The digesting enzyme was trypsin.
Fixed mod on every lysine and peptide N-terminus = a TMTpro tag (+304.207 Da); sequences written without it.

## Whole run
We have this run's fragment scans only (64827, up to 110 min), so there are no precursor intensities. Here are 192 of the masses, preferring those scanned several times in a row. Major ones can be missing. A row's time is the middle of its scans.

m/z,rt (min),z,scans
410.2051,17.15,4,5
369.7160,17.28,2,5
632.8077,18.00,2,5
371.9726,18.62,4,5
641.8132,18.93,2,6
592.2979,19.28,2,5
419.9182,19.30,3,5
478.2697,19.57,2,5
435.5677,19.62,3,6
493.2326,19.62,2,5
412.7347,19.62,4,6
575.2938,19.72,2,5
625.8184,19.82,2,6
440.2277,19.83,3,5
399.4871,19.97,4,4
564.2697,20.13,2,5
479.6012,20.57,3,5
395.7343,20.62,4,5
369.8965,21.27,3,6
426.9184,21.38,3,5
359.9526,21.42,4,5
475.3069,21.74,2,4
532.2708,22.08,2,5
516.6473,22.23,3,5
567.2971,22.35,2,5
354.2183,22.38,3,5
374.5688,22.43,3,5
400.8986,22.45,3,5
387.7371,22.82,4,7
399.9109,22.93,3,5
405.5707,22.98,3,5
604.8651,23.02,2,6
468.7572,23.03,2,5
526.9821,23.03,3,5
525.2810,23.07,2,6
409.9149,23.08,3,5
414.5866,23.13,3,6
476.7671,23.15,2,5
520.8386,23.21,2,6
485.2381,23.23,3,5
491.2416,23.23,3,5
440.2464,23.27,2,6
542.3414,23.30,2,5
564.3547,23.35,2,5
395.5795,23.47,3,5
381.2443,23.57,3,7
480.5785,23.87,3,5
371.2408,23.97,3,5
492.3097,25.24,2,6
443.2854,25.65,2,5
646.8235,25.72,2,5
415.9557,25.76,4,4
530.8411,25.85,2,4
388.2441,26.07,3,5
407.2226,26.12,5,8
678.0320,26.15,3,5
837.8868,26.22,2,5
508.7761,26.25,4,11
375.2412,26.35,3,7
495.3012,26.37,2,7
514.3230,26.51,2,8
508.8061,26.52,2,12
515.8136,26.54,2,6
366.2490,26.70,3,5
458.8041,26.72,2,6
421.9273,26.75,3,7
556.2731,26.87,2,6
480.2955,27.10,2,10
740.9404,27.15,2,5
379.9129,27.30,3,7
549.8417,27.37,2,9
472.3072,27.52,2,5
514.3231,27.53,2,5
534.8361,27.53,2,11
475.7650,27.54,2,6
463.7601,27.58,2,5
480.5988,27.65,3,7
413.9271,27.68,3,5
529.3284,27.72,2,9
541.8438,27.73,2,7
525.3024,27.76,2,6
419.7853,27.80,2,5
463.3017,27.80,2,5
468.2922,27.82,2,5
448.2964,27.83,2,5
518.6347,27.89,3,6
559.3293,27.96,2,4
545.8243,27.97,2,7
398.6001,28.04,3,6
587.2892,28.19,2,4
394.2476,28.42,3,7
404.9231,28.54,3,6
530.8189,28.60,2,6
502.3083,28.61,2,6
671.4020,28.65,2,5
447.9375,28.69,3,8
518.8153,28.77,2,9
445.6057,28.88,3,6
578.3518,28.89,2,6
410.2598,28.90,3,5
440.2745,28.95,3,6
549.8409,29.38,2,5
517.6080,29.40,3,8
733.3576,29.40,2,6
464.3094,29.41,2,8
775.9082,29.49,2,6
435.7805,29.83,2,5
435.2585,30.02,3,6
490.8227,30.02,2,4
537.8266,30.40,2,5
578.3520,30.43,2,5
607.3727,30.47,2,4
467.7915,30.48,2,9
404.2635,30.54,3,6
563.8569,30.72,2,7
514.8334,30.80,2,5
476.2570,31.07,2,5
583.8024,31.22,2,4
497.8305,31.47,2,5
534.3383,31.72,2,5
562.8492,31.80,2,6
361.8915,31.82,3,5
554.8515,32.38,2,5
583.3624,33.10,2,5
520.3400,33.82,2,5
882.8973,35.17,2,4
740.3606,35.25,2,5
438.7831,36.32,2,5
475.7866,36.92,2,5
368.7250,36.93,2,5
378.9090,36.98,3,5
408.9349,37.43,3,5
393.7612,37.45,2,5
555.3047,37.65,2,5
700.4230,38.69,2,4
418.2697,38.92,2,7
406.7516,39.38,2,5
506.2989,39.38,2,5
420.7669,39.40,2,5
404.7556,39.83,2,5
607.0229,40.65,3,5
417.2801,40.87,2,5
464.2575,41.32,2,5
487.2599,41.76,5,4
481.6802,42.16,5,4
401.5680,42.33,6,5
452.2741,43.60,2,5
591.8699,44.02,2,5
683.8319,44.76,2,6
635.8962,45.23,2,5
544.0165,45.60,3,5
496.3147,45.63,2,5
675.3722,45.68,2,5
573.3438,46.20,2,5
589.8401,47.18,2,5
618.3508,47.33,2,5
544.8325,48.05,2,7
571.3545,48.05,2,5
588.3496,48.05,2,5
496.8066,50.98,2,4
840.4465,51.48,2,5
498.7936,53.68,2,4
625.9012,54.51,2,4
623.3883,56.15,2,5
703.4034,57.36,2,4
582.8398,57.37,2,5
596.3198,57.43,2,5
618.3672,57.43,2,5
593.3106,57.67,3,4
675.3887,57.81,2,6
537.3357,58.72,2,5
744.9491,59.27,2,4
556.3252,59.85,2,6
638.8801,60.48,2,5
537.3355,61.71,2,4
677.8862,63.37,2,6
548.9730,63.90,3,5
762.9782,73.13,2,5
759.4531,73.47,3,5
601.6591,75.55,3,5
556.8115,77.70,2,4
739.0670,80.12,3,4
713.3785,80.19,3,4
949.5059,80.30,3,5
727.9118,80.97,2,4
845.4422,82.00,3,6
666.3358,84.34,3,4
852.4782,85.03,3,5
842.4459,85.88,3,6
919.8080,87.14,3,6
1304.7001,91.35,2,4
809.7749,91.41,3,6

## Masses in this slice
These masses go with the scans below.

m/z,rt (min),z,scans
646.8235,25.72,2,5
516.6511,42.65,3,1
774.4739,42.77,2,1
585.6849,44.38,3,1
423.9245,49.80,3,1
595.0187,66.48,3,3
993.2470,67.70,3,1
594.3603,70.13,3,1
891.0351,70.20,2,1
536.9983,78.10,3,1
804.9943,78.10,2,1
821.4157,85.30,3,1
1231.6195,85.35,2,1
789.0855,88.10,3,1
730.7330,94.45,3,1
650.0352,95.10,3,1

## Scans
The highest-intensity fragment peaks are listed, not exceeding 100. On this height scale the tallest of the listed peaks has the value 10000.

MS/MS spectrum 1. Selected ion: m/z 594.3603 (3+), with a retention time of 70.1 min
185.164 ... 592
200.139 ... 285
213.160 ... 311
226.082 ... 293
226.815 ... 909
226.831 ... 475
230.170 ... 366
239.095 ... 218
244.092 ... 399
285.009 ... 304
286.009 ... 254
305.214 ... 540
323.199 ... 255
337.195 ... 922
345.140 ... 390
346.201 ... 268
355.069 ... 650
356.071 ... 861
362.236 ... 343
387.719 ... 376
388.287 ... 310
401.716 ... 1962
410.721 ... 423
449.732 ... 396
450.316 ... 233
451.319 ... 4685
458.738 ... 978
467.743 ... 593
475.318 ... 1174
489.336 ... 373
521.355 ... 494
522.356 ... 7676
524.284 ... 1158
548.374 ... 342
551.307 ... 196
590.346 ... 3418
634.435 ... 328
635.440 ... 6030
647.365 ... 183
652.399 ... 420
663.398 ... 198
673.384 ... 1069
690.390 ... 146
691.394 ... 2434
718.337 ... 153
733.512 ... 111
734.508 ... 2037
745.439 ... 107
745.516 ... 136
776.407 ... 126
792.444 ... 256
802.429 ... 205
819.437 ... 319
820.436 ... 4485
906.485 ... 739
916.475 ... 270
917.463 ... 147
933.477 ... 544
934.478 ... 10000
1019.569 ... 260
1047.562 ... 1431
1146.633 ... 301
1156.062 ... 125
Sequence: GLDTENIVIAK (prob. 0.99)
Peaks accounted for: y1+ 451.319; y2+ 522.356; y3+ 635.440; y4+ 734.508; b1+ 362.236; b2+ 475.318; b3+ 590.346; b4+ 691.394; b5+ 820.436; b6+ 934.478; b7+ 1047.562; b8+ 1146.633; b4-H2O+ 673.384; b5-H2O+ 802.429; b6-H2O+ 916.475; a4+ 663.398; a5+ 792.444; a6+ 906.485; a7+ 1019.569; int. IV-CO 185.164; int. IV 213.160; int. EN-H2O 226.082; int. EN 244.092; int. TEN 345.140; whole tag 305.214

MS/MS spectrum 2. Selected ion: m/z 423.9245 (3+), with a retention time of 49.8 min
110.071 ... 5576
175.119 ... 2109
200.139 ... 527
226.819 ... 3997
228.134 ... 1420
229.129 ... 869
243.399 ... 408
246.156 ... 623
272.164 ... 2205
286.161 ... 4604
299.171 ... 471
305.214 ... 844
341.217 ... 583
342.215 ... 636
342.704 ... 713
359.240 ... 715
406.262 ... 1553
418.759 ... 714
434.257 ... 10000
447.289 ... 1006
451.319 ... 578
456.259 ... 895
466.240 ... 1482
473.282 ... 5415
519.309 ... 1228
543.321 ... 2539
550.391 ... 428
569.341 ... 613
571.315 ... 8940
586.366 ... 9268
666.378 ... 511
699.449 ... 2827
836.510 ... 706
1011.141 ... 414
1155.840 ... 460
Sequence: EHIINLAR (prob. 0.99)
Peaks accounted for: y1+ 175.119; y2+ 246.156; y3+ 359.240; y4+ 473.282; y5+ 586.366; y6+ 699.449; y7+ 836.510; y7++ 418.759; b1+ 434.257; b2+ 571.315; b2++ 286.161; b3++ 342.704; y2-NH3+ 229.129; y3-NH3+ 342.215; y5-NH3+ 569.341; a1+ 406.262; a2+ 543.321; int. IN-CO 200.139; int. IN 228.134; int. NLA 299.171; int. IIN 341.217; imm(H) 110.071; whole tag 305.214

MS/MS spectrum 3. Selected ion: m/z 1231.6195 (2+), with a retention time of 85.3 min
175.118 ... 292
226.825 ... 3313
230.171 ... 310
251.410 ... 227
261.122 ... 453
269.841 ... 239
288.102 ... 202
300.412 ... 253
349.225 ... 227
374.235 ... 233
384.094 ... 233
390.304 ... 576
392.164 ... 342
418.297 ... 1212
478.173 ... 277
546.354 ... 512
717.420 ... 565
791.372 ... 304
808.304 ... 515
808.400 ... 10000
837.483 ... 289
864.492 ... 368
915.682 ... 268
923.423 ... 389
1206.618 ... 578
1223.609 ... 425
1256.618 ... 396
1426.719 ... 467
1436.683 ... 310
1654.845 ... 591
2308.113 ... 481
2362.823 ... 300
Sequence: LQGNFYNDAVIDPYMLER (prob. 0.99)
Peaks accounted for: y1+ 175.118; y6+ 808.400; y7+ 923.423; y10+ 1206.618; b1+ 418.297; b2+ 546.354; b4+ 717.420; b5+ 864.492; b8+ 1256.618; b10+ 1426.719; b12+ 1654.845; y6-NH3+ 791.372; a1+ 390.304; int. PY 261.122; int. PYM 392.164

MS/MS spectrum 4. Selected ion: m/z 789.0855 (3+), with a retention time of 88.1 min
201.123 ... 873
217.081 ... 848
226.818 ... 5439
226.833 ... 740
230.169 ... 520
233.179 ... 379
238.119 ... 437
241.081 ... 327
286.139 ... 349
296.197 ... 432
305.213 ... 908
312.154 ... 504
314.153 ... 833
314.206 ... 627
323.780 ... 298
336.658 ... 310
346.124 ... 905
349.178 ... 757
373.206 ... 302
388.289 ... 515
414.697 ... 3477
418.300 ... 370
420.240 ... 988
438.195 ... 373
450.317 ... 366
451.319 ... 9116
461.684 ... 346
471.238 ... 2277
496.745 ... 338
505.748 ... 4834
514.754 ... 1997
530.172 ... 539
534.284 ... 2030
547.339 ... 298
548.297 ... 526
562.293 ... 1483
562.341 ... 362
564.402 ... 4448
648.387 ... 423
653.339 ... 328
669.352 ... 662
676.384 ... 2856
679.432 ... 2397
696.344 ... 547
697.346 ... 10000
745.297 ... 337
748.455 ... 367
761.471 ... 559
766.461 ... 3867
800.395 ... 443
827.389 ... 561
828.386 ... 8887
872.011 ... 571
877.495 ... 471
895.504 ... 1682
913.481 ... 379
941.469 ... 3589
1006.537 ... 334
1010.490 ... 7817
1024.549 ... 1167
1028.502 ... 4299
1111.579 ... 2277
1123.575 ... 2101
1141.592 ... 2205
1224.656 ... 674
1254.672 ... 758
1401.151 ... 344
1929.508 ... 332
Sequence: DNYMLSLLSEESDLK (prob. 0.99)
Peaks accounted for: y1+ 451.319; y2+ 564.402; y3+ 679.432; y4+ 766.461; y5+ 895.504; y6+ 1024.549; y7+ 1111.579; y8+ 1224.656; b1+ 420.240; b2+ 534.284; b3+ 697.346; b4+ 828.386; b5+ 941.469; b6+ 1028.502; b7+ 1141.592; b8+ 1254.672; y4-H2O+ 748.455; y5-H2O+ 877.495; y6-H2O+ 1006.537; b6-H2O+ 1010.490; b7-H2O+ 1123.575; a3+ 669.352; a4+ 800.395; a5+ 913.481; int. LS 201.123; int. SE 217.081; int. LSL-H2O 296.197; int. LSL 314.206; int. SEE 346.124; whole tag 305.213

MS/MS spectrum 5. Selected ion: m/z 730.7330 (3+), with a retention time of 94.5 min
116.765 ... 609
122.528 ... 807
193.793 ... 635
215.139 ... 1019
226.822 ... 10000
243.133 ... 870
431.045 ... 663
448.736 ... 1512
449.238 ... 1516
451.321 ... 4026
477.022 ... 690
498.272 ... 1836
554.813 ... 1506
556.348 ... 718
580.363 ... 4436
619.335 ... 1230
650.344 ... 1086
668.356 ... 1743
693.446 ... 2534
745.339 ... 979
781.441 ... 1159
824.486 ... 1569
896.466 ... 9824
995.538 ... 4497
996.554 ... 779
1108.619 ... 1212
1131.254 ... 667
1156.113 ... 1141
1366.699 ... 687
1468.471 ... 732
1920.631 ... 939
Sequence: EFSIDVLEEMLEK (prob. 0.99)
Peaks accounted for: y1+ 451.321; y2+ 580.363; y3+ 693.446; y4+ 824.486; b3+ 668.356; b4+ 781.441; b5+ 896.466; b6+ 995.538; b7+ 1108.619; b9+ 1366.699; b3-H2O+ 650.344; int. LE-CO 215.139; int. LE 243.133

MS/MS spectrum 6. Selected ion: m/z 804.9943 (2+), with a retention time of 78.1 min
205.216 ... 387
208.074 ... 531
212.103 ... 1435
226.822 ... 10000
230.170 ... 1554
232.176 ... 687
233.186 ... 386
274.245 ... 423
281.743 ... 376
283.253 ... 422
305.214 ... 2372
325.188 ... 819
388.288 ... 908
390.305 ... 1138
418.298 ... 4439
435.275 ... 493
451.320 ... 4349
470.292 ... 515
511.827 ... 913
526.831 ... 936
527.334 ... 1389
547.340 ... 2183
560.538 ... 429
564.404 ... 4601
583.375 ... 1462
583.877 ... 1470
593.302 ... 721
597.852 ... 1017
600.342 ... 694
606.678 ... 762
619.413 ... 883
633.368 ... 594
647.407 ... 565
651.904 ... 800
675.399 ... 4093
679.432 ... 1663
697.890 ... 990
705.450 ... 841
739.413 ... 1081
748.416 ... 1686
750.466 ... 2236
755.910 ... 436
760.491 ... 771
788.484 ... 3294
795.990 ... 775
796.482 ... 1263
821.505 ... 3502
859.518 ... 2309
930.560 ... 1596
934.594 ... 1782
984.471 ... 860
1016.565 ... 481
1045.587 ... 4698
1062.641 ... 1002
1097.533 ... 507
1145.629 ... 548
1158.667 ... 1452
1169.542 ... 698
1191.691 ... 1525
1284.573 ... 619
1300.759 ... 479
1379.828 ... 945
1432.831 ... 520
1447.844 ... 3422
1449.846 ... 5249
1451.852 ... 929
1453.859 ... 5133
Sequence: LEQIAADIK (prob. 0.99)
Peaks accounted for: y1+ 451.320; y2+ 564.404; y3+ 679.432; y4+ 750.466; y5+ 821.505; y6+ 934.594; y7+ 1062.641; y8+ 1191.691; b1+ 418.298; b2+ 547.340; b3+ 675.399; b4+ 788.484; b5+ 859.518; b6+ 930.560; b7+ 1045.587; b8+ 1158.667; a1+ 390.305; a3+ 647.407; a4+ 760.491; precursor-H2O++ 795.990; precursor-NH3++ 796.482; whole tag 305.214

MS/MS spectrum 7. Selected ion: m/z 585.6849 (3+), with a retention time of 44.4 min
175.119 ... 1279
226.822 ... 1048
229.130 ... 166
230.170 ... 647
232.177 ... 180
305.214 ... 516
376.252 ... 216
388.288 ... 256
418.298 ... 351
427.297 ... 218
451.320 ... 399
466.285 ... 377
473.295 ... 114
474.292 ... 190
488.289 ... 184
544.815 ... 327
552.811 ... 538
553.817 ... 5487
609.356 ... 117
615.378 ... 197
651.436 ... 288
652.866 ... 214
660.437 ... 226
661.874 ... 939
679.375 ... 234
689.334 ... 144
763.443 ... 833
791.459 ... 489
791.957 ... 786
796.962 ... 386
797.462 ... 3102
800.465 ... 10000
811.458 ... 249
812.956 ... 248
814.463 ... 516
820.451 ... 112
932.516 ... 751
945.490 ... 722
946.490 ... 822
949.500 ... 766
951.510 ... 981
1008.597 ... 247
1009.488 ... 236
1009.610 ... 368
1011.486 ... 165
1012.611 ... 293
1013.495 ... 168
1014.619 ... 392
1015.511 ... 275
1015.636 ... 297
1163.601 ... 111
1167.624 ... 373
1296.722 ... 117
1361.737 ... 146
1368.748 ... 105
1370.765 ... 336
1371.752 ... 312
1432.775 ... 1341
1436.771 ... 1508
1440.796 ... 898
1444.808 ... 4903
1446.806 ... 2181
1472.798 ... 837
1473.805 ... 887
Sequence: unassigned

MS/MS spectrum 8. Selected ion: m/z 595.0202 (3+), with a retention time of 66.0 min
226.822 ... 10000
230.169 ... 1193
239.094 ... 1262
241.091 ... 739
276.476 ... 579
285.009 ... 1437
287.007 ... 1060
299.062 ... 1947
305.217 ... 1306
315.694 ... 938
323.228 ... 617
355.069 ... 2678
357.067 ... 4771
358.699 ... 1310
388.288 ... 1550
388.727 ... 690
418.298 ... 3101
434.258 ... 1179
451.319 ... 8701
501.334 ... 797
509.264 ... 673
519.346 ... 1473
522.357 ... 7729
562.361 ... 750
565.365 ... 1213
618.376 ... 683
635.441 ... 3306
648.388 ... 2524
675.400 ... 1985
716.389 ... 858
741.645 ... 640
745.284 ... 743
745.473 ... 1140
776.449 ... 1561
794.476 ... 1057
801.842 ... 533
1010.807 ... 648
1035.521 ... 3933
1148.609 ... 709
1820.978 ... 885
Sequence: ITEQSDGLLAK (prob. 0.99)
Peaks accounted for: y1+ 451.319; y2+ 522.357; y3+ 635.441; b1+ 418.298; b2+ 519.346; b3+ 648.388; b4+ 776.449; b7+ 1035.521; b8+ 1148.609; b2-H2O+ 501.334; whole tag 305.217

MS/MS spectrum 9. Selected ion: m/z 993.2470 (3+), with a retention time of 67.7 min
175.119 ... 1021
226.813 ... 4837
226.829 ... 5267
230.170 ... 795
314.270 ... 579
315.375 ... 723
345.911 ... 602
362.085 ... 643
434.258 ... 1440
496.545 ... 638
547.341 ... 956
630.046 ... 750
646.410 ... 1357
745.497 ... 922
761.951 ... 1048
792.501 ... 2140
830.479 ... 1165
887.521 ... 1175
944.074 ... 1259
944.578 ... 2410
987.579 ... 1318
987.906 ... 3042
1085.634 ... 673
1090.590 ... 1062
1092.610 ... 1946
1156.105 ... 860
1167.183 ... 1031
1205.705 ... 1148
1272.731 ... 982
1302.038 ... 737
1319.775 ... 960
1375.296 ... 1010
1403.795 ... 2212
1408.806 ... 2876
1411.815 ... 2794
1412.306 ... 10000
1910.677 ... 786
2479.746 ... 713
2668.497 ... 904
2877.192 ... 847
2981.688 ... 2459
Sequence: EIVSELDKHIIGQDNAKR (prob. 0.99)
Peaks accounted for: y1+ 175.119; y4+ 792.501; y7+ 1092.610; y8+ 1205.705; y11++ 944.578; y17++ 1272.731; b1+ 434.258; b2+ 547.341; b3+ 646.410; b7+ 1090.590; b8++ 761.951; b9++ 830.479; precursor-NH3+++ 987.579; precursor-NH3+++ M+1 987.906

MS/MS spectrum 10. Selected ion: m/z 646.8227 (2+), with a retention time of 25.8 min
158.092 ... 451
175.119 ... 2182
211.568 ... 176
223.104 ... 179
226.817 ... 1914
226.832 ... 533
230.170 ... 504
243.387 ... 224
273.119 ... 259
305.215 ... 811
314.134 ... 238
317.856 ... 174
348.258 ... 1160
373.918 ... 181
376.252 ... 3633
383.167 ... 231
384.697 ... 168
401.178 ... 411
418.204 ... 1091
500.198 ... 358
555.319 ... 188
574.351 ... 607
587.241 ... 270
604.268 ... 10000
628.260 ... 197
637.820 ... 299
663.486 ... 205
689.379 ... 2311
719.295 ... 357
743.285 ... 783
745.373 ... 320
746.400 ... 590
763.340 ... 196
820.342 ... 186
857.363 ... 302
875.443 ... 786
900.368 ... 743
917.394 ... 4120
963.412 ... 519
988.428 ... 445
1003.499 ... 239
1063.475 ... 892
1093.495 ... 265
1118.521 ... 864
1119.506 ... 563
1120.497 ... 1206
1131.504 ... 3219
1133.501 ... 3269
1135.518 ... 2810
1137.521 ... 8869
Sequence: APTDGEQDR (prob. 0.99)
Peaks accounted for: y1+ 175.119; y3+ 418.204; y5+ 604.268; y6+ 719.295; y7+ 820.342; y8+ 917.394; b1+ 376.252; b3+ 574.351; b4+ 689.379; b5+ 746.400; b6+ 875.443; b7+ 1003.499; b8+ 1118.521; y1-NH3+ 158.092; y2-NH3+ 273.119; y3-NH3+ 401.178; y5-NH3+ 587.241; y8-NH3+ 900.368; a1+ 348.258; precursor-H2O++ 637.820; int. PTD 314.134; int. PTDGE 500.198; int. PTDGEQ 628.260; whole tag 305.215

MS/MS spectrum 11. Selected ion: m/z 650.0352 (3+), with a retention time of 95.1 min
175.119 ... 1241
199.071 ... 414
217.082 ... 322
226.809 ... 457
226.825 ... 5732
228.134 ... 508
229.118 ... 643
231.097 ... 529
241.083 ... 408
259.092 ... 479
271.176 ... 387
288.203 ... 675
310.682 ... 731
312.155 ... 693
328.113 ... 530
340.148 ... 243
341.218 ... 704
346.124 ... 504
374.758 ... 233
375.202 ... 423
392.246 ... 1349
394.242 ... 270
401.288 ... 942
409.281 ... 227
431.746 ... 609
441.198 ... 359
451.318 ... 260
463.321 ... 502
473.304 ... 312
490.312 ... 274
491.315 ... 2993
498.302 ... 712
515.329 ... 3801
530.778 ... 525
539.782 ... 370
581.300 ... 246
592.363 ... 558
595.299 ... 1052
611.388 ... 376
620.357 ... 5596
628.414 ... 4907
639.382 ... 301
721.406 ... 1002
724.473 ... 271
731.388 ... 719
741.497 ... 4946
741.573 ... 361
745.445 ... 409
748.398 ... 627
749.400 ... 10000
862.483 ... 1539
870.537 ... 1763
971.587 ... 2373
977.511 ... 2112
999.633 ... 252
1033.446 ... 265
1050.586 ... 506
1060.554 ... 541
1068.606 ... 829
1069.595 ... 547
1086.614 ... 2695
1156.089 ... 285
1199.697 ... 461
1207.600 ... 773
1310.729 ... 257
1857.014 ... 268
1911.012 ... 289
Sequence: SVEELN(deam)TELLNLLR (prob. 0.99)
Peaks accounted for: y1+ 175.119; y2+ 288.203; y3+ 401.288; y4+ 515.329; y5+ 628.414; y6+ 741.497; y7+ 870.537; y8+ 971.587; y9+ 1086.614; y10+ 1199.697; b1+ 392.246; b2+ 491.315; b3+ 620.357; b4+ 749.400; b5+ 862.483; b6+ 977.511; b8+ 1207.600; y2-NH3+ 271.176; y4-NH3+ 498.302; y5-NH3+ 611.388; y6-NH3+ 724.473; y9-H2O+ 1068.606; y9-NH3+ 1069.595; y11-H2O+ 1310.729; b2-H2O+ 473.304; b4-H2O+ 731.388; b7-H2O+ 1060.554; a2+ 463.321; a3+ 592.363; a4+ 721.406; int. N(deam)T-H2O 199.071; int. N(deam)T 217.082; int. LN 228.134; int. VE 229.118; int. TE 231.097; int. EE-H2O 241.083; int. EE 259.092; int. N(deam)TE-H2O 328.113; int. LLN 341.218; int. N(deam)TE 346.124

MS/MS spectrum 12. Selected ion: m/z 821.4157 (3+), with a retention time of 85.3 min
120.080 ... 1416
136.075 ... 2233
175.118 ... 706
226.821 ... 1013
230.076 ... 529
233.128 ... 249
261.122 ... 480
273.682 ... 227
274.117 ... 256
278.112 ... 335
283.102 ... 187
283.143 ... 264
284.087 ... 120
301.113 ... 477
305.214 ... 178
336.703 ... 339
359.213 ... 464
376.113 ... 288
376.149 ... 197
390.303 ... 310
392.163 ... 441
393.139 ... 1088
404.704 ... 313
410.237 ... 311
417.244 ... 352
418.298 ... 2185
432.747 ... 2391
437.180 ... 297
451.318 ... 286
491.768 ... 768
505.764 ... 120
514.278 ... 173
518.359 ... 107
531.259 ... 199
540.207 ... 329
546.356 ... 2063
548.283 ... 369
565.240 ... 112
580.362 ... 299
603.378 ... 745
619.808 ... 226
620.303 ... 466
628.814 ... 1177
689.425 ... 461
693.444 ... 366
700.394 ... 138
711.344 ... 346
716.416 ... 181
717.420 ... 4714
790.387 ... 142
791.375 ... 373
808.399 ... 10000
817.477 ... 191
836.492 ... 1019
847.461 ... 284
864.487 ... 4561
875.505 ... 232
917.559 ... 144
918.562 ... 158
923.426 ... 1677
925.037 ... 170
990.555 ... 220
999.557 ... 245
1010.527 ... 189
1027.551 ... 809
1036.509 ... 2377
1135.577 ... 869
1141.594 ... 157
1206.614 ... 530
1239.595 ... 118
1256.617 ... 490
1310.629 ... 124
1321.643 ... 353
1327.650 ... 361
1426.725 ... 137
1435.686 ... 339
Same neutral mass as scan 3, at another charge and at about the same time. Shared peaks include scan 3's b4+, b5+, b8+, b10+, y1+, y6+, y7+ and y10+.
Sequence: LQGNFYNDAVIDPYMLER (prob. 0.99)
Peaks accounted for: y1+ 175.118; y3+ 417.244; y4+ 548.283; y5+ 711.344; y6+ 808.399; y6++ 404.704; y7+ 923.426; y8+ 1036.509; y9+ 1135.577; y10+ 1206.614; y11+ 1321.643; y12+ 1435.686; b1+ 418.298; b2+ 546.356; b3+ 603.378; b4+ 717.420; b5+ 864.487; b6+ 1027.551; b7+ 1141.594; b8+ 1256.617; b9+ 1327.650; b10+ 1426.725; y4-NH3+ 531.259; y6-H2O+ 790.387; y6-NH3+ 791.375; b4-NH3+ 700.394; b5-NH3+ 847.461; b6-NH3+ 1010.527; b8-NH3+ 1239.595; b9-NH3+ 1310.629; a1+ 390.303; a2+ 518.359; a4+ 689.425; a5+ 836.492; a6+ 999.557; int. ND 230.076; int. PY-CO 233.128; int. PY 261.122; int. YN 278.112; int. NDA 301.113; int. DPY 376.149; int. PYM 392.163; int. YND 393.139; int. FYND 540.207; imm(F) 120.080; imm(Y) 136.075; whole tag 305.214

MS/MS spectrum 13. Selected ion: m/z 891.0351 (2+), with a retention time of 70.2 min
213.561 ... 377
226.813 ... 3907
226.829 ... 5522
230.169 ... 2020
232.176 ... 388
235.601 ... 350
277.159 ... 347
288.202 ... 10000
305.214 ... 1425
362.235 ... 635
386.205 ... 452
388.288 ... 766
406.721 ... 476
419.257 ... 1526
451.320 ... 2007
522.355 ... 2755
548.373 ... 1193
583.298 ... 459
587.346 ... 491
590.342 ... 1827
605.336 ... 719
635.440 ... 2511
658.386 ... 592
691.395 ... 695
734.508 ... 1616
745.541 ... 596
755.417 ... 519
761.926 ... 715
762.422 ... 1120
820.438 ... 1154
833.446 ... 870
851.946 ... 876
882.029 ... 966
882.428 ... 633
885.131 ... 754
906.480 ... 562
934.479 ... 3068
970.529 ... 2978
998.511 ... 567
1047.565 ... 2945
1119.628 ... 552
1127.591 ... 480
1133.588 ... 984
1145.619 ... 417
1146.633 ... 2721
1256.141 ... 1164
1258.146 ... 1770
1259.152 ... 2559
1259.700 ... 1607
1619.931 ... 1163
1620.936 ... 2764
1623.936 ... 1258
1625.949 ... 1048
Same neutral mass as scan 1, at another charge and at about the same time. Shared peaks include that scan's b5+, b6+, b7+, b8+, y1+, y2+, y3+ and y4+.
Sequence: GLDTENIVIAK (prob. 0.99)
Peaks accounted for: y1+ 451.320; y2+ 522.355; y3+ 635.440; y4+ 734.508; b1+ 362.235; b3+ 590.342; b4+ 691.395; b5+ 820.438; b6+ 934.479; b7+ 1047.565; b8+ 1146.633; b9+ 1259.700; a6+ 906.480; precursor-H2O++ 882.029; whole tag 305.214

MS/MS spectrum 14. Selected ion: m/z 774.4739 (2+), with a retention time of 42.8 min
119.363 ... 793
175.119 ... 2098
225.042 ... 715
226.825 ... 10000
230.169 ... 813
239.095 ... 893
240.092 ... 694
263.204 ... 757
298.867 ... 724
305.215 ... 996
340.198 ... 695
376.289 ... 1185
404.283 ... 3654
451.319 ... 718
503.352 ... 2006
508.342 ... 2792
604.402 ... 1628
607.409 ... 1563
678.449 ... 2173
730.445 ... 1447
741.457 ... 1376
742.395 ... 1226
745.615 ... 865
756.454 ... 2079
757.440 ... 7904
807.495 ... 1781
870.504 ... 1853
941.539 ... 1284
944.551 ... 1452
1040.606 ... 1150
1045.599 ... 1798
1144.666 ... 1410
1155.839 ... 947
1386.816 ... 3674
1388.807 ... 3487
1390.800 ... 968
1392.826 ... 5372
Sequence: VVTHEAVGK (prob. 0.99)
Peaks accounted for: y1+ 451.319; y2+ 508.342; y3+ 607.409; y4+ 678.449; y5+ 807.495; y6+ 944.551; y7+ 1045.599; y8+ 1144.666; b1+ 404.283; b2+ 503.352; b3+ 604.402; b4+ 741.457; b5+ 870.504; b6+ 941.539; b7+ 1040.606; a1+ 376.289; whole tag 305.215

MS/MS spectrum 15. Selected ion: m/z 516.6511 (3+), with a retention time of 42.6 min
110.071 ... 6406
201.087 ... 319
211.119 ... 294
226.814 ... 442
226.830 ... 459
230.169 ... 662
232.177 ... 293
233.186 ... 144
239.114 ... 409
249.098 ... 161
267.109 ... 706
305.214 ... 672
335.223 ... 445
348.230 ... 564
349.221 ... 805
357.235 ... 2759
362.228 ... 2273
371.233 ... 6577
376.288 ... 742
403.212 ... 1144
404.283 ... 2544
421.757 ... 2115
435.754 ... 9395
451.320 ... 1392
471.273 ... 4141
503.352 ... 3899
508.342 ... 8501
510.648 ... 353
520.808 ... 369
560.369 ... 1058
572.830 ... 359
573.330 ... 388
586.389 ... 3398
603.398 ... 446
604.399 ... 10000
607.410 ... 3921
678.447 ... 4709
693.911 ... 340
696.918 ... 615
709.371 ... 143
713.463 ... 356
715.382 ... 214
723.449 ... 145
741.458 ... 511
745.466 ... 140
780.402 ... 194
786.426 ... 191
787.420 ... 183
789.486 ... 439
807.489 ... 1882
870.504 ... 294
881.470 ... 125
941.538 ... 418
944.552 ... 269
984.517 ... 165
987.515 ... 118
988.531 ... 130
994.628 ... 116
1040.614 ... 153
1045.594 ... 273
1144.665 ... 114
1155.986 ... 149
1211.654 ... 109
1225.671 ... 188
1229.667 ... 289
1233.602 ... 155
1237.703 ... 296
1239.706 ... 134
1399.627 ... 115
Same neutral mass as scan 14, in a different charge state and at about the same time. Shared peaks include scan 14's y1+, y2+, y3+, y4+, y5+, y6+, y7+ and y8+.
Sequence: VVTHEAVGK (prob. 0.99)
Peaks accounted for: y1+ 451.320; y2+ 508.342; y3+ 607.410; y4+ 678.447; y5+ 807.489; y6+ 944.552; y7+ 1045.594; y8+ 1144.665; y8++ 572.830; b1+ 404.283; b2+ 503.352; b3+ 604.399; b4+ 741.458; b4++ 371.233; b5+ 870.504; b5++ 435.754; b6+ 941.538; b6++ 471.273; b7+ 1040.614; b7++ 520.808; y5-H2O+ 789.486; b3-H2O+ 586.389; b4-H2O+ 723.449; b4-H2O++ 362.228; a1+ 376.288; a4+ 713.463; precursor-H2O+++ 510.648; int. EA 201.087; int. TH-CO 211.119; int. TH 239.114; int. HE-H2O 249.098; int. HE 267.109; imm(H) 110.071; whole tag 305.214; y8++ M+1 573.330

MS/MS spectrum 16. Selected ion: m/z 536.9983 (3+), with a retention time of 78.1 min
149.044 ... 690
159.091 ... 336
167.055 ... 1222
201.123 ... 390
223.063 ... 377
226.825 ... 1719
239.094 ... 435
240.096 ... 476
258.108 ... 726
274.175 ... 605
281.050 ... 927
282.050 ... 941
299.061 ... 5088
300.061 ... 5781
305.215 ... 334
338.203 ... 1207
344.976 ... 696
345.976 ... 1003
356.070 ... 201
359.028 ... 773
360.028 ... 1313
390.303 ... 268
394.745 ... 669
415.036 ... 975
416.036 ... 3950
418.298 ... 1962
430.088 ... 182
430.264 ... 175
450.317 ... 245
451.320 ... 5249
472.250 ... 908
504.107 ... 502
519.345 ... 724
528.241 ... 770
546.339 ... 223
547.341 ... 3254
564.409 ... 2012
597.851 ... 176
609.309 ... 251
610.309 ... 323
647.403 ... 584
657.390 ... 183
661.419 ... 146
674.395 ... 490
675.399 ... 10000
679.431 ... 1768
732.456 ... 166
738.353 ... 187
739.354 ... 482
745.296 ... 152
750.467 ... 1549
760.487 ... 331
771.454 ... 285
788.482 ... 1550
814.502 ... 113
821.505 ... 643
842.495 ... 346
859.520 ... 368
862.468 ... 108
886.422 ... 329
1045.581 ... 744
The same neutral mass as scan 6, at another charge and at about the same time. The peaks in common include scan 6's b4+, b5+, b7+, y1+, y2+, y3+, y4+ and y5+.
Sequence: LEQIAADIK (prob. 0.99)
Peaks accounted for: y1+ 451.320; y2+ 564.409; y3+ 679.431; y4+ 750.467; y5+ 821.505; b1+ 418.298; b2+ 547.341; b3+ 675.399; b4+ 788.482; b5+ 859.520; b7+ 1045.581; y3-H2O+ 661.419; y4-H2O+ 732.456; b3-H2O+ 657.390; b4-NH3+ 771.454; b5-NH3+ 842.495; a1+ 390.303; a2+ 519.345; a3+ 647.403; a4+ 760.487; int. EQ-H2O 240.096; int. EQ 258.108; whole tag 305.215

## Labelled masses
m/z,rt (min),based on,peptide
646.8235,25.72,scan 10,APTDGEQDR
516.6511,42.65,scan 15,VVTHEAVGK
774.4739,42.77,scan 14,VVTHEAVGK
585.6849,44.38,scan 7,not assigned
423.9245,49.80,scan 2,EHIINLAR
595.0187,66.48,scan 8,ITEQSDGLLAK
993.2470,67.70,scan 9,EIVSELDKHIIGQDNAKR
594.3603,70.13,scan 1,GLDTENIVIAK
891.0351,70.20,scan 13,GLDTENIVIAK
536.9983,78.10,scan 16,LEQIAADIK
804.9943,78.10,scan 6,LEQIAADIK
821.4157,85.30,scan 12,LQGNFYNDAVIDPYMLER
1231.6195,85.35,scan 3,LQGNFYNDAVIDPYMLER
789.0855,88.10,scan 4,DNYMLSLLSEESDLK
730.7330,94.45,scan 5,EFSIDVLEEMLEK
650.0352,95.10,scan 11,SVEELN(deam)TELLNLLR